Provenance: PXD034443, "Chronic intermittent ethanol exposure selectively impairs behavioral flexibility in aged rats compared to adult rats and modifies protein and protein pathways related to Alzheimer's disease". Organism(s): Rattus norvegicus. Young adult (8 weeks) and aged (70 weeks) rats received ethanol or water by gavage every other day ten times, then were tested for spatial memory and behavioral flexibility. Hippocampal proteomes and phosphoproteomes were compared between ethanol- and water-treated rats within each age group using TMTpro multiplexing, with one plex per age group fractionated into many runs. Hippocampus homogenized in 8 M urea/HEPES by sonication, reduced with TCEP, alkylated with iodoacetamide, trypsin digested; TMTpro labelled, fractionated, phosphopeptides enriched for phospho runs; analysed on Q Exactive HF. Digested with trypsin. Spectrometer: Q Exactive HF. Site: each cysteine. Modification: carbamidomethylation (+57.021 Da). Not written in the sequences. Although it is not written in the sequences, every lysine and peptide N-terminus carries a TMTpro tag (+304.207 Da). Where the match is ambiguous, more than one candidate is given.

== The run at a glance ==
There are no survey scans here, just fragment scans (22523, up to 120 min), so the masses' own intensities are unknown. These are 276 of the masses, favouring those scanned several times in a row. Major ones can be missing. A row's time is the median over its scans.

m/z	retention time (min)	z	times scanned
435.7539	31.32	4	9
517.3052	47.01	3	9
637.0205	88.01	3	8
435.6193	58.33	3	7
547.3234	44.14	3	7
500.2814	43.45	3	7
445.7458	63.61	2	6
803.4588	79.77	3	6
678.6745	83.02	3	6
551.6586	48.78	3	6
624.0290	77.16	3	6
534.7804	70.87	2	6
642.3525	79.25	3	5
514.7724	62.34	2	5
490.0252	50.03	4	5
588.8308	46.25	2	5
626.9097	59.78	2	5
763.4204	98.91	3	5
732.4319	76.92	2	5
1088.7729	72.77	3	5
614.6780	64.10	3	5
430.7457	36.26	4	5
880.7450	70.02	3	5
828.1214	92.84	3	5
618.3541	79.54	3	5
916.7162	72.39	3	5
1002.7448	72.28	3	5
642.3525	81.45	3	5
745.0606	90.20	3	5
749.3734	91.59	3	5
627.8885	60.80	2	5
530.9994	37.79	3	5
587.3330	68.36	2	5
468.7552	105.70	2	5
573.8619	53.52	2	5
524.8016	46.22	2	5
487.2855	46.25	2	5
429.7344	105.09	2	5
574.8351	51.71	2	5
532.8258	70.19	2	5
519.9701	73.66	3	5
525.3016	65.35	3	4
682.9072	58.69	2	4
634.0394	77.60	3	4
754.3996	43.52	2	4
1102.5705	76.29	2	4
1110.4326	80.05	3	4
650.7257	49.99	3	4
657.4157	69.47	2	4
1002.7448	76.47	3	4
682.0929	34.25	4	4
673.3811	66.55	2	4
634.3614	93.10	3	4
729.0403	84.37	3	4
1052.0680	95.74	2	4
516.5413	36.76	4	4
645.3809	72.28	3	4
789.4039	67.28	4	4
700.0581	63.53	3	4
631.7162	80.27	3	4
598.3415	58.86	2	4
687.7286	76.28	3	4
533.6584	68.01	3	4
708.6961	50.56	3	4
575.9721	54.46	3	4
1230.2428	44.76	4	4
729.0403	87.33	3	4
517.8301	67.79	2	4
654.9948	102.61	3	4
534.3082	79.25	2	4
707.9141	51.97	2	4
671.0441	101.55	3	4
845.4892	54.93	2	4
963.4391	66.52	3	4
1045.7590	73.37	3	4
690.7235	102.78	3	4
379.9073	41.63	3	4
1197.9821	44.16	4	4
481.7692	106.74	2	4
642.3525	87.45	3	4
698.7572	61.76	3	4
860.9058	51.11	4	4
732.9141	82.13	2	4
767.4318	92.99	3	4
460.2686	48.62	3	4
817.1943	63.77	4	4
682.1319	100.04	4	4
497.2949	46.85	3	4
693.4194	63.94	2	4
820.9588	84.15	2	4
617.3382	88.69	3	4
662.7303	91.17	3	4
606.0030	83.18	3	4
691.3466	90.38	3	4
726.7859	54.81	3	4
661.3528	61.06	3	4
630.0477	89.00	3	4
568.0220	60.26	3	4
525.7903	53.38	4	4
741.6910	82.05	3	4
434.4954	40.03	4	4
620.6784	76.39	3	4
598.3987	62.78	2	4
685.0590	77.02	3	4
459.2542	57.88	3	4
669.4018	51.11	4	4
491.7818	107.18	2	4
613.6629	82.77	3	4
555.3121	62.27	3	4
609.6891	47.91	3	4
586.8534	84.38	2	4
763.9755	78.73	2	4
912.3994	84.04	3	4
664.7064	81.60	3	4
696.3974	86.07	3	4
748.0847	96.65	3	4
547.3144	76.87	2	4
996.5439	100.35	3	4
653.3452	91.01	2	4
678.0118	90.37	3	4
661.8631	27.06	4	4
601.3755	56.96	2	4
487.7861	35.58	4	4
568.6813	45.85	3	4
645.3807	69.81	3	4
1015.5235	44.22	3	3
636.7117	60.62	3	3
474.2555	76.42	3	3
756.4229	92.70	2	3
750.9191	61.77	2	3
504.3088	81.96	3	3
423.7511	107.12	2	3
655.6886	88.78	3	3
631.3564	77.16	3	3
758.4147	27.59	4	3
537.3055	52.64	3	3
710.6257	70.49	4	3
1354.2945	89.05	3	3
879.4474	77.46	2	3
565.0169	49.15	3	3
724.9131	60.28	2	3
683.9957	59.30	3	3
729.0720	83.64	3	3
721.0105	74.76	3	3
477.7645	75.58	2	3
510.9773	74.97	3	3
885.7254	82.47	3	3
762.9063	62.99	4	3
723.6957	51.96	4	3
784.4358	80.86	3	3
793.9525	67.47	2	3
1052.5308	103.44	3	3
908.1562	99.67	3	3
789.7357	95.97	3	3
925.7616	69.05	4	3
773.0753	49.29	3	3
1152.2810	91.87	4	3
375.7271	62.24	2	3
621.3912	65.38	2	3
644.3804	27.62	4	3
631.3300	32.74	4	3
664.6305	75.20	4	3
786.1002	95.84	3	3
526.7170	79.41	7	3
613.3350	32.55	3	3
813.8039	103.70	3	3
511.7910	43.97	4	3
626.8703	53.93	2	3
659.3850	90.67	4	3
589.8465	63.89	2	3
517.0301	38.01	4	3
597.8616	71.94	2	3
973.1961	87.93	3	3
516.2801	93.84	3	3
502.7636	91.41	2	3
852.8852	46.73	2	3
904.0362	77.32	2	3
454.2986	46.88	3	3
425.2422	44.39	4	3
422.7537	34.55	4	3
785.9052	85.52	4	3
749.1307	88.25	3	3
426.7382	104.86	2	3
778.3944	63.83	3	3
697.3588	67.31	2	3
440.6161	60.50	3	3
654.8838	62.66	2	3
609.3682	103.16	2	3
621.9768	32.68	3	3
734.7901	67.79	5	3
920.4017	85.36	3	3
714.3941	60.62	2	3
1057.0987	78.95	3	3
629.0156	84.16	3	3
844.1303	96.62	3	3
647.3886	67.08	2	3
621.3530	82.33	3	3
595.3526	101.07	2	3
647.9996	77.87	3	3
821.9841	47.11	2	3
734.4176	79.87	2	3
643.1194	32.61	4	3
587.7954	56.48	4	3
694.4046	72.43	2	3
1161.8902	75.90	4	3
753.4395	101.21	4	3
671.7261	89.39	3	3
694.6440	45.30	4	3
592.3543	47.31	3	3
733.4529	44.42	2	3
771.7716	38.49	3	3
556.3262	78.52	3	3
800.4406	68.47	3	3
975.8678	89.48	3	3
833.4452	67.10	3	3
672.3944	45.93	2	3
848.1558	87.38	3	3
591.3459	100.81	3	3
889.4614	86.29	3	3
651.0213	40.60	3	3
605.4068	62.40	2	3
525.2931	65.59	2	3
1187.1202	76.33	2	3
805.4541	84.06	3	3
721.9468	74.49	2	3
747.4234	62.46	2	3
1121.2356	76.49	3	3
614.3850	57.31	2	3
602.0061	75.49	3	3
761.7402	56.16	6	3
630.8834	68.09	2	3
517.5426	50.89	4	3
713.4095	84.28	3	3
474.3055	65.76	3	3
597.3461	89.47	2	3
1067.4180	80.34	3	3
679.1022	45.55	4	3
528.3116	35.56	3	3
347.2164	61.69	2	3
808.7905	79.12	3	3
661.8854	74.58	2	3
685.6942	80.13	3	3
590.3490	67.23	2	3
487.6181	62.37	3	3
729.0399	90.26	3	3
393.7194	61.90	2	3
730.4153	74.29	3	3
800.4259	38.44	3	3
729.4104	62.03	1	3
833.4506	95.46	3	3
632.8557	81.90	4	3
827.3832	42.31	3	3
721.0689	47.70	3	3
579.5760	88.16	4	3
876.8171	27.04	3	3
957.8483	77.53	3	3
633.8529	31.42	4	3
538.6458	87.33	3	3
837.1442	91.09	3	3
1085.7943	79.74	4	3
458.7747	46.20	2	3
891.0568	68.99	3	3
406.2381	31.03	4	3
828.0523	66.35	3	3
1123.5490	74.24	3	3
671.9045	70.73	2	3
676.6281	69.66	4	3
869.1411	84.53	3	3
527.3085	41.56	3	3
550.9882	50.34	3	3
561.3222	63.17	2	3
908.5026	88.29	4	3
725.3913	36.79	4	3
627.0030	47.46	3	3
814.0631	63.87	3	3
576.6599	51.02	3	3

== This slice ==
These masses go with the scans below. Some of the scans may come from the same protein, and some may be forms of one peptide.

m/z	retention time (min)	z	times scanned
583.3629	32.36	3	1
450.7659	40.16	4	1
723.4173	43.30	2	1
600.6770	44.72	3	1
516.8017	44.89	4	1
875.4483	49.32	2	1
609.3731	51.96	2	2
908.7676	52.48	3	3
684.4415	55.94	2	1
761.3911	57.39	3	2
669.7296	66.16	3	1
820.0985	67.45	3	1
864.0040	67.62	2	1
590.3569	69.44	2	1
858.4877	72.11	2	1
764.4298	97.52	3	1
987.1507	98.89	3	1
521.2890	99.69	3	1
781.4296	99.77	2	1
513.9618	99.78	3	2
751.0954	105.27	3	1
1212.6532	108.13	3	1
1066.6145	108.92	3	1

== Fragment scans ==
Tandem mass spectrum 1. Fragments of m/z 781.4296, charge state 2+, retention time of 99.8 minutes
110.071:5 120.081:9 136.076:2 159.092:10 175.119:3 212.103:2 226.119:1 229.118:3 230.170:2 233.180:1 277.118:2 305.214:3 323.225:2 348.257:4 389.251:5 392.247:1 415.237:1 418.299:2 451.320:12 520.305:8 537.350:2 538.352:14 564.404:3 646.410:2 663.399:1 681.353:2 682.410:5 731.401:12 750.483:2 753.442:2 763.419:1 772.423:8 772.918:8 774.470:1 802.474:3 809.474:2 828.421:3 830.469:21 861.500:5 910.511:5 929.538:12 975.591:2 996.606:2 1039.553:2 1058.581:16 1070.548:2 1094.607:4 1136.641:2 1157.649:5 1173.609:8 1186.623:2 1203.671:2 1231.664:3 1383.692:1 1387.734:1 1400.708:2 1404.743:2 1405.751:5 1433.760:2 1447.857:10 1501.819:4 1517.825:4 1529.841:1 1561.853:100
Proposed peptide: unidentified

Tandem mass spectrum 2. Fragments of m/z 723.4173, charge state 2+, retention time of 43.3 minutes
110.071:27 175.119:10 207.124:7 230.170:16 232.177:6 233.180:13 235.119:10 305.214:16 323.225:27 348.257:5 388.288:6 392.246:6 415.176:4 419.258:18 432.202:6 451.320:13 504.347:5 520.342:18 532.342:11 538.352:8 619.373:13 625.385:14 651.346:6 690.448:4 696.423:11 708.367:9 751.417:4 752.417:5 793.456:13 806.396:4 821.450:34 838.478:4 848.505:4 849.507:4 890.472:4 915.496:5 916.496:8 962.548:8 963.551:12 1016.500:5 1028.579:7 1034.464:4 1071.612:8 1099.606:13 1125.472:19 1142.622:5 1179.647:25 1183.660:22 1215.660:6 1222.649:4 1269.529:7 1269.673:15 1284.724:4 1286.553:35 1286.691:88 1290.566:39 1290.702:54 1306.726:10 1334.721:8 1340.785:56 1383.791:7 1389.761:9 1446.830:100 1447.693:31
Proposed peptide: NISMASSK
Confidence: very strong, 99%
Not ruled out: -
From: Talin 2 (Tln2, D3ZA84)
What each peak is:
b5 821.450
b1 419.258
y2-H2O 520.342
whole tag 305.214
y3 625.385
y1 451.320
b3 619.373
a5 793.456
b2 532.342
y4 696.423
y2 538.352
a2 504.347
b6-H2O 890.472

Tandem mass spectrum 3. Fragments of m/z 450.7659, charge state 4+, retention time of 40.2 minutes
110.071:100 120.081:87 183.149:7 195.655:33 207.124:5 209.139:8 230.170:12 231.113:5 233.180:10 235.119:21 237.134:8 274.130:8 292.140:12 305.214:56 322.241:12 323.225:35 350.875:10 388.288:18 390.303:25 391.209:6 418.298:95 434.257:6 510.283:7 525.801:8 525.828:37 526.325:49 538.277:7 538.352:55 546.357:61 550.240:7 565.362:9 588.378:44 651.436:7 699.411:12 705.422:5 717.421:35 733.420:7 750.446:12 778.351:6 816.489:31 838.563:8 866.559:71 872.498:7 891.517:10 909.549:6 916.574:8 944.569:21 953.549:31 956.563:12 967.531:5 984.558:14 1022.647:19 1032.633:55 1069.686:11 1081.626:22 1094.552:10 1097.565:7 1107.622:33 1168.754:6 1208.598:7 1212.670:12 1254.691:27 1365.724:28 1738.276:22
Proposed peptide: IQFGPHVEHK
Confidence: very strong, 99%
Not ruled out: -
From: Talin 2 (Tln2, D3ZA84)
What each peak is:
H immonium 110.071
b1 418.298
F immonium 120.081
b2 546.357
whole tag 305.214
y2 588.378
y3 717.421
y7 1107.622
y5 953.549
y4 816.489
y9-NH3 1365.724
y8 1254.691
a1 390.303
int PH 235.119
b6 984.558
b4 750.446
y3-H2O 699.411
int GPH 292.140
a6 956.563
b8 1212.670
y6 3+ 350.875
y6 2+ 525.801
int HV-CO 209.139
int HV 237.134
b4-NH3 733.420
int GPHV 391.209
b6-NH3 967.531
int PH-CO 207.124

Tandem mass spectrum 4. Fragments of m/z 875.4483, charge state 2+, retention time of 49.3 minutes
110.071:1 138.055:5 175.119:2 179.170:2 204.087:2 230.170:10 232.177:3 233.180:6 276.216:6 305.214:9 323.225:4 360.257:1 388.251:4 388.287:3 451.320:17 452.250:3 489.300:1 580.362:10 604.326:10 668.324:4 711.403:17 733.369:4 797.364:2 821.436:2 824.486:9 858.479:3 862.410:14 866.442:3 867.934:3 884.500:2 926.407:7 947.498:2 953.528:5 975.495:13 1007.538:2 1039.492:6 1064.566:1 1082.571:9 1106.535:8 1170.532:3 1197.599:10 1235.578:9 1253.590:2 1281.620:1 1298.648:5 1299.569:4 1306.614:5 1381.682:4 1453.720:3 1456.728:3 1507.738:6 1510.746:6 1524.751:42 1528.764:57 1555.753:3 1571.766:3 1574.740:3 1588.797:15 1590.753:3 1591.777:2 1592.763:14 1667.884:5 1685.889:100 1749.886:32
Proposed peptide: M[+15.9949]TDEEIMEK
Confidence: very strong, 99%
Not ruled out: -
From: Serine/threonine-protein kinase PAK 2 (Pak2, Q64303)
What each peak is:
p 1749.886
y1 451.320
y3 711.403
b5-CH4SO 862.410
b6-CH4SO 975.495
y7 1197.599
y2 580.362
b3-CH4SO 604.326
b8-CH4SO 1235.578
whole tag 305.214
y4 824.486
y6 1082.571
b7-CH4SO 1106.535
b5 926.407
b6 1039.492
y8 1298.648
y5 953.528
b3 668.324
b4-CH4SO 733.369
b8 1299.569
b7 1170.532
b1 452.250
p-H2O 2+ 866.442
b4 797.364
y6-H2O 1064.566
b2-CH4SO 489.300
y8-NH3 1281.620

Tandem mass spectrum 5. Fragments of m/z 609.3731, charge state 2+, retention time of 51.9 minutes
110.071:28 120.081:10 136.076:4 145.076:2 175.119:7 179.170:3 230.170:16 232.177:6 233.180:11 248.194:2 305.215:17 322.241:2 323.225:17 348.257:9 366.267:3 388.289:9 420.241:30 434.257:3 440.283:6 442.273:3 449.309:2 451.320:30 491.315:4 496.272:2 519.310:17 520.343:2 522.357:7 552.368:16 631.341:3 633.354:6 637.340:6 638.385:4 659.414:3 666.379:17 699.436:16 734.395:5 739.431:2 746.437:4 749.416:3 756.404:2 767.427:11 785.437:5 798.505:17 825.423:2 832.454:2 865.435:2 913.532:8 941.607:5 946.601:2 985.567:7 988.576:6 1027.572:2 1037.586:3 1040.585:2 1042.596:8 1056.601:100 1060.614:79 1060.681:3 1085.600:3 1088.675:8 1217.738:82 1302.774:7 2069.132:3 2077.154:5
Proposed peptide: unassigned

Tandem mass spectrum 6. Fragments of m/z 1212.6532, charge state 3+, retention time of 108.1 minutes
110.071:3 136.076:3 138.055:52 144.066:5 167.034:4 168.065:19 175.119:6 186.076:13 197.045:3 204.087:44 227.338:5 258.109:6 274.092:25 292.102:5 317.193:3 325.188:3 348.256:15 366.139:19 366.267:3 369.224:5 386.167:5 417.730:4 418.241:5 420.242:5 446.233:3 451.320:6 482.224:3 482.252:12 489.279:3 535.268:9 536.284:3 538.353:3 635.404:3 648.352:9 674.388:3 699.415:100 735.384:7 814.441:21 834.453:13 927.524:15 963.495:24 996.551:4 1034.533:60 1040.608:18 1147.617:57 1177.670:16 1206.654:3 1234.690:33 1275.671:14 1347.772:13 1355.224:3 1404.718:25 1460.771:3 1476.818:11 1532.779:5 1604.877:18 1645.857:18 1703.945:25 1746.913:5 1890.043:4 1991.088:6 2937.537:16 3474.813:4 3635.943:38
Proposed peptide: DDISVEALQEQLTSVVQEIGHLIDPIATAAR
Confidence: very strong, 99%
Not ruled out: -
From: Talin 2 (Tln2, D3ZA84)
What each peak is:
y7 699.415
b7 1034.533
b8 1147.617
p 3635.943
y12 1234.690
b10 1404.718
y16 1703.945
b6 963.495
y8 814.441
b12 1645.857
y15 1604.877
y10 1040.608
b24 2937.537
y11 1177.670
y9 927.524
b9 1275.671
b5 834.453
y13 1347.772
y14 1476.818
b3 648.352
b2 535.268
b4 735.384
y1 175.119
y19 1991.088
int QE 258.109
b1 420.242
b11 1532.779
b13 1746.913
y4 418.241
int QEQ 386.167
y18 1890.043
y5 489.279
y13 2+ 674.388
b24-NH3 2+ 1460.771
y3 317.193
p-H2O 3+ 1206.654
H immonium 110.071
b22 2+ 1355.224

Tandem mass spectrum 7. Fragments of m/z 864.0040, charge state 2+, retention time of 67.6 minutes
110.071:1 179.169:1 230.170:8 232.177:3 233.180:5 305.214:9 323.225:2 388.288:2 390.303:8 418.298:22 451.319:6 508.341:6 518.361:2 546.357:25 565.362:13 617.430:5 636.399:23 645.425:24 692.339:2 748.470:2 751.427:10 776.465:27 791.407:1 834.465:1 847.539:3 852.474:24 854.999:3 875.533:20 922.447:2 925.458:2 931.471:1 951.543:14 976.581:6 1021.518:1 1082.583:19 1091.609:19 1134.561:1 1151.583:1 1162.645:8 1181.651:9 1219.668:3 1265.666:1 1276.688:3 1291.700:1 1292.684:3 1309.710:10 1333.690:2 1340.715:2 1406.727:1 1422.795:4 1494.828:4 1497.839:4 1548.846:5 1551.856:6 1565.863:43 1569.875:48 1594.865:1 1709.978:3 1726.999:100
Proposed peptide: LQVMVTDAGGK
Confidence: very strong, 99%
Not ruled out: -
From: Talin 2 (Tln2, D3ZA84)
What each peak is:
p 1726.999
b4 776.465
b2 546.357
y6 852.474
b3 645.425
y4 636.399
b1 418.298
b5 875.533
b7 1091.609
y8 1082.583
y7 951.543
y3 565.362
y5 751.427
y10 1309.710
whole tag 305.214
y9 1181.651
a1 390.303
b8 1162.645
y1 451.319
y2 508.341
b6 976.581
a3 617.430
b9 1219.668
p-H2O 2+ 854.999
y10-NH3 1292.684
b10 1276.688
a5 847.539
a4 748.470
a2 518.361
y6-H2O 834.465
y10-H2O 1291.700

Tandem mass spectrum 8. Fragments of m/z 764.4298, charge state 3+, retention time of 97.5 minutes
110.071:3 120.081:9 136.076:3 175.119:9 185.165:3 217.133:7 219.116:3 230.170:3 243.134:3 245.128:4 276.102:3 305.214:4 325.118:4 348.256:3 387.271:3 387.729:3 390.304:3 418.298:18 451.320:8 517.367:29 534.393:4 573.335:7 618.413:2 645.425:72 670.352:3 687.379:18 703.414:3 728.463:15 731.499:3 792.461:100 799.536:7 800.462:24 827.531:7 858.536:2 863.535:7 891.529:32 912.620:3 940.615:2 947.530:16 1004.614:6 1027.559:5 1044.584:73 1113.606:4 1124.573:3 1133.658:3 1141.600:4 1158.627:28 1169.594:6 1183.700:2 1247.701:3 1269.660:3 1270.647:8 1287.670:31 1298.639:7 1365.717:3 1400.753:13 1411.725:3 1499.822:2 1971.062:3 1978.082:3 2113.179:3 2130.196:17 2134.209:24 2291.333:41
Proposed peptide: LVQM[+15.9949]VIENPFLNGEVIR
Confidence: very strong, 99%
Not ruled out: -
From: 3-hydroxyacyl-CoA dehydrogenase type-2 (Hsd17b10, O70351)
What each peak is:
b4 792.461
y9 1044.584
b3 645.425
b5 891.529
y11 1287.670
b2 517.367
y10 1158.627
y7 800.462
b1 418.298
y6 687.379
y8 947.530
b4-CH4SO 728.463
y12 1400.753
F immonium 120.081
y1 175.119
y11-NH3 1270.647
a5 863.535
y5 573.335
int PF-CO 217.133
b5-CH4SO 827.531
b6 1004.614
y9-NH3 1027.559
whole tag 305.214
y10-NH3 1141.600
int PF 245.128
y3 387.271
int IE 243.134
a1 390.304
y11-H2O 1269.660
b7 1133.658
y6-NH3 670.352
b8 1247.701
int QM[+15.9949] 276.102
y13 1499.822
b6-CH4SO 940.615
b8-CH4SO 1183.700

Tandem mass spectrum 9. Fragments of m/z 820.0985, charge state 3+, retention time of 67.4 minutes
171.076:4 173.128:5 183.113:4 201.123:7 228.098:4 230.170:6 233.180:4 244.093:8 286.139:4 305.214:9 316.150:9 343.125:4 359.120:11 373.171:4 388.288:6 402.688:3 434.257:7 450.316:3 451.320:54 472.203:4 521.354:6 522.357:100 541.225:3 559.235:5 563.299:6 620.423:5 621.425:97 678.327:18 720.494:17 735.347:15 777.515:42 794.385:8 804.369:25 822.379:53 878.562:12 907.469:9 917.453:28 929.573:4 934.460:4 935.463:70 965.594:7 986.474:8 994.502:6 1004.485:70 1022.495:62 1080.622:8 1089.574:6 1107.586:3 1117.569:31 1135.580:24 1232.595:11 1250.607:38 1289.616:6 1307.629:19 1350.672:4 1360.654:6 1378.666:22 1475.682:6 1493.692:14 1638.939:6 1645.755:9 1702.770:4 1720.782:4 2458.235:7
Proposed peptide: EEDGSLSLDGADSTGVVAK
Confidence: very strong, 99%
Not ruled out: -
From: Transcription intermediary factor 1-beta (Trim28, O08629)
What each peak is:
y2 522.357
y3 621.425
b6 935.463
b7-H2O 1004.485
b7 1022.495
y1 451.320
b5 822.379
y5 777.515
b9 1250.607
b8-H2O 1117.569
b6-H2O 917.453
b5-H2O 804.369
b8 1135.580
b11 1378.666
b10 1307.629
b3 678.327
y4 720.494
b4 735.347
b12 1493.692
y6 878.562
int DGAD 359.120
b9-H2O 1232.595
whole tag 305.214
a6 907.469
int SLD 316.150
y8 1080.622
a5 794.385
int DGA 244.093
y7 965.594
int SL 201.123
b1 434.257
b10-H2O 1289.616
b12-H2O 1475.682
a7 994.502
b2 563.299
b11-H2O 1360.654
int SL-CO 173.128
b15-H2O 1720.782
int SL-H2O 183.113
int LDG 286.139
int DGSL 373.171
a11 1350.672
a8 1107.586

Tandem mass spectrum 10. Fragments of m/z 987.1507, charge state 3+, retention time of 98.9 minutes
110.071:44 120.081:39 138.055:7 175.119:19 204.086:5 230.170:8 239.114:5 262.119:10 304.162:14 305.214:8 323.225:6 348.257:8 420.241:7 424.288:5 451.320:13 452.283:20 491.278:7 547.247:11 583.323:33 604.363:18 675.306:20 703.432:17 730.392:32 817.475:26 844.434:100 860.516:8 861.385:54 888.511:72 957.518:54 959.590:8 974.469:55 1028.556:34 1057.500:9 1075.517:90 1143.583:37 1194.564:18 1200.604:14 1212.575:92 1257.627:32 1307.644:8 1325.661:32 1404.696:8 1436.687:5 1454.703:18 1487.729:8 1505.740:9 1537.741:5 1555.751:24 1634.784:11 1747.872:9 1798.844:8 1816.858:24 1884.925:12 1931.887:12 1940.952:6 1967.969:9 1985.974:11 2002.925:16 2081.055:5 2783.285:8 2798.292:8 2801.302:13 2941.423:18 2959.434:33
Proposed peptide: FMFNIADGGFTELHTLWQNEER
Confidence: very strong, 99%
Not ruled out: -
From: Chromodomain-helicase-DNA-binding protein 5 (Chd5, D3ZD32)
What each peak is:
b4 844.434
y9 1212.575
y8 1075.517
y7 974.469
y6 861.385
b5 957.518
H immonium 110.071
F immonium 120.081
b7 1143.583
b6 1028.556
b2 583.323
p 2959.434
b9 1257.627
y10 1325.661
b3 730.392
y15 1816.858
y12 1555.751
y5 675.306
b1 452.283
y1 175.119
y11 1454.703
y9-H2O 1194.564
y17 2002.925
b8 1200.604
y2 304.162
b14 1884.925
y16 1931.887
b15 1985.974
y4 547.247
b12 1634.784
int FN 262.119
b13 1747.872
b15-H2O 1967.969
y8-H2O 1057.500
b11 1505.740
b10 1404.696
y10-H2O 1307.644
whole tag 305.214
y15-H2O 1798.844
b11-H2O 1487.729
y11-H2O 1436.687
int HT 239.114
b16-H2O 2081.055
y12-H2O 1537.741
a1 424.288

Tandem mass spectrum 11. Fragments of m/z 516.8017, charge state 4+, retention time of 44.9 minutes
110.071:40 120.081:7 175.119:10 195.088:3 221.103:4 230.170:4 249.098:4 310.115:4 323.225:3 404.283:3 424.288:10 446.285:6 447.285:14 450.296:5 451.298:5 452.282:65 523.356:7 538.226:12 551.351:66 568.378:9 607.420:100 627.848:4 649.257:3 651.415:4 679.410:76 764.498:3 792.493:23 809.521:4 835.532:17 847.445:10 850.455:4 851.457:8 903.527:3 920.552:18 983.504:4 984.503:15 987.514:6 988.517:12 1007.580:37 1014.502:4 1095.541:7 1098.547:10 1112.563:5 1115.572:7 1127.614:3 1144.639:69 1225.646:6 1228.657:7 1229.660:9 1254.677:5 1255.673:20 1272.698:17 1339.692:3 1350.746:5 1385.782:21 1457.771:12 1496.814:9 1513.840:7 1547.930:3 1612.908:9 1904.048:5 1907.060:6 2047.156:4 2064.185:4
Proposed peptide: FVQLQHGDIDKR
Confidence: very strong, 99%
Not ruled out: -
From: Cytoplasmic polyadenylation element binding protein 2 (Cpeb2, A0ABK0LST5)
What each peak is:
y2 607.420
b3 679.410
y7 1144.639
b2 551.351
b1 452.282
H immonium 110.071
y6 1007.580
b4 792.493
y9 1385.782
y8-NH3 1255.673
b5 920.552
y8 1272.698
y4 835.532
b10 1457.771
y1 175.119
a1 424.288
b8 1229.660
y10-NH3 1496.814
y11 1612.908
y10 1513.840
F immonium 120.081
a2 523.356
y8-H2O 1254.677
a3 651.415
y8-H2O 2+ 627.848
p 2064.185
int HGD 310.115
a4 764.498
y7-NH3 1127.614
b5-NH3 903.527
int HG 195.088

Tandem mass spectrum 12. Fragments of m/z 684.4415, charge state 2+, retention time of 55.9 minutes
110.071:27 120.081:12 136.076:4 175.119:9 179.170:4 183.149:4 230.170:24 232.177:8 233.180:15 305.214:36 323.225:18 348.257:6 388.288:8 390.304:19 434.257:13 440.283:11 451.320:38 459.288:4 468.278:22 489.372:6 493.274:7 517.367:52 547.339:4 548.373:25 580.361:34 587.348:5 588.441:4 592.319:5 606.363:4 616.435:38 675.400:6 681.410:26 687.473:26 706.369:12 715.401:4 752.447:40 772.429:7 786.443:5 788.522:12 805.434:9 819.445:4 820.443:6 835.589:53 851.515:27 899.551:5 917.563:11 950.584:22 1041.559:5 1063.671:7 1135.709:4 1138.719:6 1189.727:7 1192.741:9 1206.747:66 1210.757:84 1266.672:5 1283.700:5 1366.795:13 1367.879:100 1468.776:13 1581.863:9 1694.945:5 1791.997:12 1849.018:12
Proposed peptide: LVVATEK
Confidence: very strong, 99%
Not ruled out: -
From: ER membrane protein complex subunit 1 (Emc1, A0A8I5ZYA8)
What each peak is:
p 1367.879
b2 517.367
y4 752.447
b3 616.435
y1 451.320
whole tag 305.214
y2 580.361
y5 851.515
y3 681.410
b4 687.473
y6 950.584
a1 390.304
b5 788.522
b6 917.563
a2 489.372
b6-H2O 899.551
a3 588.441

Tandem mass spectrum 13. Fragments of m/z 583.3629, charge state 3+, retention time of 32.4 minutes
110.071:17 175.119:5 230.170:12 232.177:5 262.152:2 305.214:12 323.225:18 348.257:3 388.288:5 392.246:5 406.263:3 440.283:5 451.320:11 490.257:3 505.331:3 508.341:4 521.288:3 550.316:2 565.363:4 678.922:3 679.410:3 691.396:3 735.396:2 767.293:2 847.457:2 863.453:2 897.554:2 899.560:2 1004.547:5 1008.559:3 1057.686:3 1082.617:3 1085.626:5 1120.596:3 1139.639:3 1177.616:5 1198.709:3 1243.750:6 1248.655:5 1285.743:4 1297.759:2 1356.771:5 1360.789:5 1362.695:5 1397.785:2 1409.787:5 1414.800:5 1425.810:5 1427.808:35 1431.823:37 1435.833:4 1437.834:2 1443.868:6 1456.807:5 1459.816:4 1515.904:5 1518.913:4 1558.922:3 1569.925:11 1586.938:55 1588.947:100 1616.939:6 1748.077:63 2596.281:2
Proposed peptide: SIGESSKK
Confidence: strong, 90%
Not ruled out: -
From: Talin 2 (Tln2, D3ZA84)
What each peak is:
p 1748.077
whole tag 305.214
y1 451.320
y6 1243.750
b1 392.246
y4 1057.686
b4 691.396
y7 2+ 678.922
b2 505.331
b7 1297.759

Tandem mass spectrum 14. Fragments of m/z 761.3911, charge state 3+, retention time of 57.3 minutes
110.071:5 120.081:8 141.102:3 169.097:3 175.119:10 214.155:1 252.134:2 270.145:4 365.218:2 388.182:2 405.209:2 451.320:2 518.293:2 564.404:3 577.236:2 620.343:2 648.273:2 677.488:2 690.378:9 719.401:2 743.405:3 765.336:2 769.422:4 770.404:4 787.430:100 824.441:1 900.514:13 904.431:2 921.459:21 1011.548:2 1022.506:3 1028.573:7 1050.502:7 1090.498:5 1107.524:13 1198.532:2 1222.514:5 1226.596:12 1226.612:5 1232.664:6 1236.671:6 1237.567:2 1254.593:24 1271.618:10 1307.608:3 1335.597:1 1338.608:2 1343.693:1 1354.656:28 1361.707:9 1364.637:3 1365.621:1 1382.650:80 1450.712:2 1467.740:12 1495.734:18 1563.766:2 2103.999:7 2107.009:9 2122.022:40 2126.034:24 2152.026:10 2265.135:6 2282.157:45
Proposed peptide: REESDEGFQIPATITER
Confidence: very strong, 99%
Not ruled out: -
From: Serine/threonine-protein kinase DCLK1 (Dclk1, A0A8I5ZWQ8)
What each peak is:
y7 787.430
b9 1382.650
p 2282.157
a9 1354.656
b8 1254.593
b5 921.459
b10 1495.734
b7 1107.524
y8 900.514
a8 1226.596
a10 1467.740
y1 175.119
y12 1361.707
y6 690.378
F immonium 120.081
b6 1050.502
y9 1028.573
y11 1232.664
b7-NH3 1090.498
y7-NH3 770.404
int PAT 270.145
y7-H2O 769.422
int PA 169.097
b9-H2O 1364.637
a6 1022.506
int PA-CO 141.102
y9-NH3 1011.548
b3 719.401
y4 518.293
y3 405.209
int PAT-H2O 252.134
b5-NH3 904.431
b8-NH3 1237.567
y3-NH3 388.182
y14 1563.766
b9-NH3 1365.621
y12-H2O 1343.693

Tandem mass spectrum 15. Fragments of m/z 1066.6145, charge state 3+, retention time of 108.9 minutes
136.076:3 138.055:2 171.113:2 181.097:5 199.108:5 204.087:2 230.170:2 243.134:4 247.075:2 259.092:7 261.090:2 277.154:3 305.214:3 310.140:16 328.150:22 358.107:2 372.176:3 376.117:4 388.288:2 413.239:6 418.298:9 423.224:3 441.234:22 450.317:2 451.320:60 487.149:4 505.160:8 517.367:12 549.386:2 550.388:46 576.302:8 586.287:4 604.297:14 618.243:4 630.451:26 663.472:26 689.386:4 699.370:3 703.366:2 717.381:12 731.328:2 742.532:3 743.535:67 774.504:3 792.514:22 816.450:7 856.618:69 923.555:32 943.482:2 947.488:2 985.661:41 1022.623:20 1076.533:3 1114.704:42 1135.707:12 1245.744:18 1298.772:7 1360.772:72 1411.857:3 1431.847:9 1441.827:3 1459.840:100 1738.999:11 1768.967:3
Proposed peptide: IVLLIEEMDVPTELYLVMELVK
Confidence: very strong, 99%
Not ruled out: -
From: Serine/threonine-protein kinase DCLK1 (Dclk1, A0A8I5ZWQ8)
What each peak is:
b10 1459.840
b9 1360.772
b5 856.618
b4 743.535
y1 451.320
y2 550.388
b7 1114.704
b6 985.661
y5 923.555
y3 663.472
b3 630.451
y4 792.514
int PTE 328.150
int PTEL 441.234
y6 1022.623
b8 1245.744
int PTE-H2O 310.140
int PTELY 604.297
y7 1135.707
int PTELYL 717.381
b2 517.367
y12 1738.999
b1 418.298
a10 1431.847
int EEMD 505.160
int EE 259.092
y8 1298.772
int PT-H2O 181.097
int PT 199.108
int IE 243.134
int EMD 376.117
whole tag 305.214
int LY 277.154
y4-H2O 774.504
int IEE 372.176
b10-H2O 1441.827
y9 1411.857
b13-H2O 1768.967
Y immonium 136.076
int EM 261.090
int MD 247.075
int EMD-H2O 358.107
int PT-CO 171.113

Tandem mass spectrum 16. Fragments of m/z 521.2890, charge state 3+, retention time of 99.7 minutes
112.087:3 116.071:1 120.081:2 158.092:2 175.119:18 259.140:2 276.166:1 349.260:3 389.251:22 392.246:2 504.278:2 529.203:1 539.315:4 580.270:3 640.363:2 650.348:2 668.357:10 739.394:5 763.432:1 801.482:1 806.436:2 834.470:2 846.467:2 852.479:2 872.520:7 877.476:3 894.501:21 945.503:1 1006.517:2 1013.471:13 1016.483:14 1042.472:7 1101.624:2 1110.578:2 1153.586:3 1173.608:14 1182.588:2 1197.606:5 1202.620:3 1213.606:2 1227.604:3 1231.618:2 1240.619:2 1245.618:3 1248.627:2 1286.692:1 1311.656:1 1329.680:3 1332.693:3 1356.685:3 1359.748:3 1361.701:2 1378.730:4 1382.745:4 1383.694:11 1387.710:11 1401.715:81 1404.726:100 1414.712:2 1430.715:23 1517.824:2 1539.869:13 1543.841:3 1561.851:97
Proposed peptide: SFEALLADLTR plus a sodium ion in place of a proton (+21.982 Da), site not determined
Confidence: strong, 90%
Not ruled out: -
From: Serine/threonine-protein kinase DCLK1 (Dclk1, A0A8I5ZWQ8)
What each peak is:
p 1561.851
y3 389.251
y8 894.501
y1 175.119
b8 1173.608
b3 668.357
b4 739.394
b2 539.315
y8-NH3 877.476
y10-NH3 1153.586
y5-NH3 580.270
R-NH3 immonium 112.087
b1 392.246
y9-NH3 1006.517
F immonium 120.081
a3 640.363
y1-NH3 158.092
y2-NH3 259.140
b5 852.479
b3-H2O 650.348
y7-NH3 806.436
b5-H2O 834.470
y2 276.166
b9 1286.692

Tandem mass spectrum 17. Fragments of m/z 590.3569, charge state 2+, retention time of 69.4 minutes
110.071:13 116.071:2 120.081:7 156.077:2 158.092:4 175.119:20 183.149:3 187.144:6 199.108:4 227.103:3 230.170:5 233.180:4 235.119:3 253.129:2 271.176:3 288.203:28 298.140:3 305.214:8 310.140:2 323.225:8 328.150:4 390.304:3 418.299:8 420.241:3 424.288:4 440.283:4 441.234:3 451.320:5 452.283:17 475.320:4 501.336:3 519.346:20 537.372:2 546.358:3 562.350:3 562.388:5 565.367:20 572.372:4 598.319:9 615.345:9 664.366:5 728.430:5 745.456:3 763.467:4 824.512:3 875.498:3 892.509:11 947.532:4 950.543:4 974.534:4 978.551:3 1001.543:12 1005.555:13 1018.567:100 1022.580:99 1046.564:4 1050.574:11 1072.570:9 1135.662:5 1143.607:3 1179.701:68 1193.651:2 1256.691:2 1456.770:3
Proposed peptide: FLPTELR
Confidence: strong, 95%
Not ruled out: -
From: Talin 2 (Tln2, D3ZA84)
What each peak is:
p 1179.701
y2 288.203
b2 565.367
y1 175.119
b1 452.283
b5 892.509
y5-NH3 598.319
y5 615.345
whole tag 305.214
F immonium 120.081
y6 728.430
a1 424.288
b4 763.467
y1-NH3 158.092
int PTE 328.150
y2-NH3 271.176
int LPTE 441.234
b4-H2O 745.456
int PTE-H2O 310.140
a2 537.372

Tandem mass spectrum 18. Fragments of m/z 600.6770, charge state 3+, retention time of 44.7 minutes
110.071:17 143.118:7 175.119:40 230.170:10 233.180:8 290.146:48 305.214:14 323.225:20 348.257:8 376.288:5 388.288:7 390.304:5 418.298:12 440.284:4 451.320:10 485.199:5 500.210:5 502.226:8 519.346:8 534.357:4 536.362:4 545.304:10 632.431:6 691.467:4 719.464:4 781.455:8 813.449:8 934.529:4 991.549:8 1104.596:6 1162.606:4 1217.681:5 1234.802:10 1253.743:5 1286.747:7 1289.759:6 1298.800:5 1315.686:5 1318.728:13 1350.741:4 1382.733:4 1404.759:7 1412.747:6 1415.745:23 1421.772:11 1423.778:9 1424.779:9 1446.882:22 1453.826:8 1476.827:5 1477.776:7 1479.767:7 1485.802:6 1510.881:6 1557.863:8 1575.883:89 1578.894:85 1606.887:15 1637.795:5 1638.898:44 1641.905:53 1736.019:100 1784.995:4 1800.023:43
Proposed peptide: LTLSM[+15.9949]KPDDR
Confidence: very strong, 99%
Not ruled out: -
From: Presequence protease, mitochondrial (Pitrm1, A0A0G2K6D5)
What each peak is:
y2 290.146
p 1800.023
y1 175.119
b8-CH4SO 1446.882
whole tag 305.214
y9-CH4SO 1318.728
b1 418.298
b6-CH4SO 1234.802
y4 502.226
b2 519.346
y7-CH4SO 1104.596
b8 1510.881
b3 632.431
a1 390.304
y8-CH4SO 1217.681
b6 1298.800
y4-NH3 485.199
b4 719.464
y9 1382.733
a4 691.467
y5 934.529

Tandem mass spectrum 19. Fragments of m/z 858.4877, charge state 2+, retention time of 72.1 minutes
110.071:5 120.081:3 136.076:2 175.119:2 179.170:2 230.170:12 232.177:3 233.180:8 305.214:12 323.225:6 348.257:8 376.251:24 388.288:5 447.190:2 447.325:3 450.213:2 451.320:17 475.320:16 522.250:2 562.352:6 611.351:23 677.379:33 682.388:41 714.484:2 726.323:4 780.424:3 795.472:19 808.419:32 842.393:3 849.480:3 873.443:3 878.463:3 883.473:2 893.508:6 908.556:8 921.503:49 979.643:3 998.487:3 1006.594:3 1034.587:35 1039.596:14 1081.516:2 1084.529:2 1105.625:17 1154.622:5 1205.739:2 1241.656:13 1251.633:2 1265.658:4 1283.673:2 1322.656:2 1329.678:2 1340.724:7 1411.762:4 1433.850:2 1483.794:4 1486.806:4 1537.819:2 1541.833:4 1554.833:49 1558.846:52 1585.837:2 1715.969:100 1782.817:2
Proposed peptide: AVSDMLIACK
Confidence: very strong, 99%
Not ruled out: -
From: Talin 2 (Tln2, D3ZA84)
What each peak is:
p 1715.969
b6 921.503
y3 682.388
b7 1034.587
b4 677.379
b5 808.419
b1 376.251
y2 611.351
y4 795.472
y1 451.320
b8 1105.625
b2 475.320
y6 1039.596
y8 1241.656
whole tag 305.214
y5 908.556
a1 348.257
y9 1340.724
a6 893.508
b3 562.352
y7 1154.622
b9 1265.658
a2 447.325
a7 1006.594
a5 780.424
p-H2O 2+ 849.480
int SDML 447.190

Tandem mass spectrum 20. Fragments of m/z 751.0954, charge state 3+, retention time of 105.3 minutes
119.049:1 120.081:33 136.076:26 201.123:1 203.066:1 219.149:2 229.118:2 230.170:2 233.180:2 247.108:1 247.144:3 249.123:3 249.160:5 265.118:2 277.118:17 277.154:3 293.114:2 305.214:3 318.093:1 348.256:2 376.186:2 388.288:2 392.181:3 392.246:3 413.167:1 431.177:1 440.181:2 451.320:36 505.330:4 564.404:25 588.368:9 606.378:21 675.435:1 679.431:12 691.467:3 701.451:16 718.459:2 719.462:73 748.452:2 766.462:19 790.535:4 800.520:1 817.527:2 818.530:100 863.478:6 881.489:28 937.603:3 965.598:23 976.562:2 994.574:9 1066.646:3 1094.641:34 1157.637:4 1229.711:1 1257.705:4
Proposed peptide: SLTLVFEYLDSDLK
Confidence: very strong, 99%
Not ruled out: -
From: Cyclin-dependent kinase 18 (Cdk18, O35832)
What each peak is:
b5 818.530
b4 719.462
y1 451.320
b7 1094.641
F immonium 120.081
y5 881.489
Y immonium 136.076
y2 564.404
b6 965.598
b3 606.378
y4 766.462
int FE 277.118
b4-H2O 701.451
y3 679.431
y6 994.574
b3-H2O 588.368
y5-H2O 863.478
int YL-CO 249.160
b2 505.330
a5 790.535
b8 1257.705
y7 1157.637
a7 1066.646
a4 691.467
int FE-CO 249.123
int YLD 392.181
whole tag 305.214
int YL 277.154
b1 392.246
int VF 247.144
a6 937.603
int VFE 376.186
int EY-CO 265.118
int FEY 440.181
int LD 229.118
y6-H2O 976.562
y4-H2O 748.452
int EY 293.114
int VF-CO 219.149
b5-H2O 800.520
int LDSD 431.177
int LD-CO 201.123
int DSD 318.093
a8 1229.711
int DS 203.066

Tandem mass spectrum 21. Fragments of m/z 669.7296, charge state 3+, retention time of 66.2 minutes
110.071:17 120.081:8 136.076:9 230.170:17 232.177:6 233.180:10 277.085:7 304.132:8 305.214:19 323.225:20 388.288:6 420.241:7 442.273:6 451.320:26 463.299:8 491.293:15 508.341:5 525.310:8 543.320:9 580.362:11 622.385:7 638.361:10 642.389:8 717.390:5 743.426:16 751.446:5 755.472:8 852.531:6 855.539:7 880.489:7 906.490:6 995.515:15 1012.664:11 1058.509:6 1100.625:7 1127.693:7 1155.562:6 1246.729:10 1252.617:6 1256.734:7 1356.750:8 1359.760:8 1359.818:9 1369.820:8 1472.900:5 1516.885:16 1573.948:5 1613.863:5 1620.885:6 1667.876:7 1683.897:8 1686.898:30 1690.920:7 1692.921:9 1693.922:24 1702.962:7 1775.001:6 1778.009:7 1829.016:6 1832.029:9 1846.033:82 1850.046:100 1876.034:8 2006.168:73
Proposed peptide: WFLEDEKK
Confidence: very strong, 99%
Not ruled out: -
From: Transcobalamin-2 (Tcn2, Q9R0D6)
What each peak is:
y1 451.320
whole tag 305.214
y7 1516.885
b1 491.293
b5 995.515
y3 1012.664
b2 638.361
F immonium 120.081
a1 463.299
y6 1369.820
b4 880.489
y5 1256.734
y4 1127.693
b3 751.446

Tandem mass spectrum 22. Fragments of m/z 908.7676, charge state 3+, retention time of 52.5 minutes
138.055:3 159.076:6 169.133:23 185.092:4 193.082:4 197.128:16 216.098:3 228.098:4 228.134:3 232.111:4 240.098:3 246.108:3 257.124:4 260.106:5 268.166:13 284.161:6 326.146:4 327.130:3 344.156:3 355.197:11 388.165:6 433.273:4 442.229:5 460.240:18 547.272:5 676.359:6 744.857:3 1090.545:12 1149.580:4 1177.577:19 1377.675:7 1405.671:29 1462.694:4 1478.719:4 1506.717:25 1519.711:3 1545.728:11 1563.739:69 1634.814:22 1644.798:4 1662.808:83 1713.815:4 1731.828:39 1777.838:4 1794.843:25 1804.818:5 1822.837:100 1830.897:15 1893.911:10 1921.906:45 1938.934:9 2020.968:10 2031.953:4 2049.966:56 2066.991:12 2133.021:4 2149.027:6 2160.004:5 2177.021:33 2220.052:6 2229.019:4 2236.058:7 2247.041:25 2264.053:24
Proposed peptide: QGADREESPMTGVCVQQSPVASS
Confidence: very strong, 99%
Not ruled out: -
From: Dual specificity tyrosine-phosphorylation-regulated kinase 1A (Dyrk1a, Q63470)
What each peak is:
b14 1822.837
b13 1662.808
b12 1563.739
b16 2049.966
b15 1921.906
b10 1405.671
a14 1794.843
b18-H2O 2247.041
b11 1506.717
int PV-CO 169.133
a13 1634.814
b8 1177.577
y5 460.240
int PV 197.128
int PVA 268.166
b7 1090.545
b12-H2O 1545.728
int SPVA 355.197
a15 1893.911
a10 1377.675
int SPV 284.161
b4 676.359
int TG 159.076
int CVQ 388.165
b17-H2O 2160.004
y6 547.272
b14-H2O 1804.818
y5-H2O 442.229
int VC 260.106
a11 1478.719
y2 193.082
int VC-CO 232.111
b1 433.273
b16-H2O 2031.953
int QQ 257.124
a8 1149.580
b13-H2O 1644.798
int QQS-H2O 326.146
int SP 185.092
y3-H2O 246.108
b11-H2O 2+ 744.857
int QQS 344.156
int VQ 228.134
int QS 216.098

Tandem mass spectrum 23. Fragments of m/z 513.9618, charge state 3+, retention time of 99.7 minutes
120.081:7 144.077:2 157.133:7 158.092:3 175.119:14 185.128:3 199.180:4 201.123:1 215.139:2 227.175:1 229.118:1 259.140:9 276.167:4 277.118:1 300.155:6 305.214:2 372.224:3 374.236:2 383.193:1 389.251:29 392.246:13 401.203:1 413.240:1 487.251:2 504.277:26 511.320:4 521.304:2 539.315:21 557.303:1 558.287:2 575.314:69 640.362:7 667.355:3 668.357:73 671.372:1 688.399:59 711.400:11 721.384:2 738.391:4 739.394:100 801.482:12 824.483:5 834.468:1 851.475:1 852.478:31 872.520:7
Compared with scan 16, this peptide measures about 21.98 Da lighter. Recurring here: scan 16's b1, b2, b3, b4, b5, y1, y2 and y3. Shifted by that mass: scan 16's y8 to 872.520.
Proposed peptide: SFEALLADLTR
Confidence: very strong, 99%
Not ruled out: -
From: Serine/threonine-protein kinase DCLK1 (Dclk1, A0A8I5ZWQ8)
What each peak is:
b4 739.394
b3 668.357
y5 575.314
y6 688.399
b5 852.478
y3 389.251
y4 504.277
b2 539.315
y1 175.119
b1 392.246
y7 801.482
a4 711.400
y2-NH3 259.140
F immonium 120.081
a3 640.362
y8 872.520
int AL-CO 157.133
int LAD 300.155
a5 824.483
y2 276.167
a2 511.320
int LL-CO 199.180
y1-NH3 158.092
int AL 185.128
y3-NH3 372.224
b4-H2O 721.384
b2-H2O 521.304
y4-NH3 487.251
y5-NH3 558.287
whole tag 305.214
int LT 215.139
int DL-CO 201.123
int ADLT 401.203
int LL 227.175
b5-H2O 834.468
y6-NH3 671.372
int FE 277.118
int LLAD 413.240
int DL 229.118
y5-H2O 557.303

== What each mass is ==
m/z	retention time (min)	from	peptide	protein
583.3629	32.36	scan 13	SIGESSKK	Tln2
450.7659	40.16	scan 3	IQFGPHVEHK	Tln2
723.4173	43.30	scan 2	NISMASSK	Tln2
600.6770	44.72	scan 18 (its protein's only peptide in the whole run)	LTLSM[+15.9949]KPDDR	Pitrm1 (rests on one peptide)
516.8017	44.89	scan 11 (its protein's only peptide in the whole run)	FVQLQHGDIDKR	Cpeb2 (rests on one peptide)
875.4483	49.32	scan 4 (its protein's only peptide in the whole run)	M[+15.9949]TDEEIMEK	Pak2 (rests on one peptide)
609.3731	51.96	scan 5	unknown	-
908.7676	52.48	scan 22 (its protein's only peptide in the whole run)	QGADREESPMTGVCVQQSPVASS	Dyrk1a (rests on one peptide)
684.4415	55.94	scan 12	LVVATEK	Emc1
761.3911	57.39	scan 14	REESDEGFQIPATITER	Dclk1
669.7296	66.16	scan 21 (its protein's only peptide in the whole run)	WFLEDEKK	Tcn2 (rests on one peptide)
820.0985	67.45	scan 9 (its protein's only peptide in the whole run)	EEDGSLSLDGADSTGVVAK	Trim28 (rests on one peptide)
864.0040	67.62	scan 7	LQVMVTDAGGK	Tln2
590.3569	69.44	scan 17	FLPTELR	Tln2
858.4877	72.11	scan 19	AVSDMLIACK	Tln2
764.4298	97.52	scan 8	LVQM[+15.9949]VIENPFLNGEVIR	Hsd17b10
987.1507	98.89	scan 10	FMFNIADGGFTELHTLWQNEER	Chd5
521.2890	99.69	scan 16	SFEALLADLTR plus a sodium ion in place of a proton (+21.982 Da), site not determined	Dclk1
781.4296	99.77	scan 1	unknown	-
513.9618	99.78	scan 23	SFEALLADLTR	Dclk1
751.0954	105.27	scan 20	SLTLVFEYLDSDLK	Cdk18
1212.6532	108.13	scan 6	DDISVEALQEQLTSVVQEIGHLIDPIATAAR	Tln2
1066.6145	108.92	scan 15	IVLLIEEMDVPTELYLVMELVK	Dclk1

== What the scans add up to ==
- Scans 2, 3, 6, 7, 13, 17 and 19: 7 peptides of Talin 2 (Tln2, D3ZA84). These scans cover residues 249-258, 1219-1226, 1311-1318, 1695-1725, 2214-2223, 2459-2469 and 2549-2555 of its 2559 residues.
- Scans 14, 15, 16 and 23: 3 peptides of Serine/threonine-protein kinase DCLK1 (Dclk1, A0A8I5ZWQ8). These scans cover residues 83-93, 389-405 and 464-485 of its 756 residues.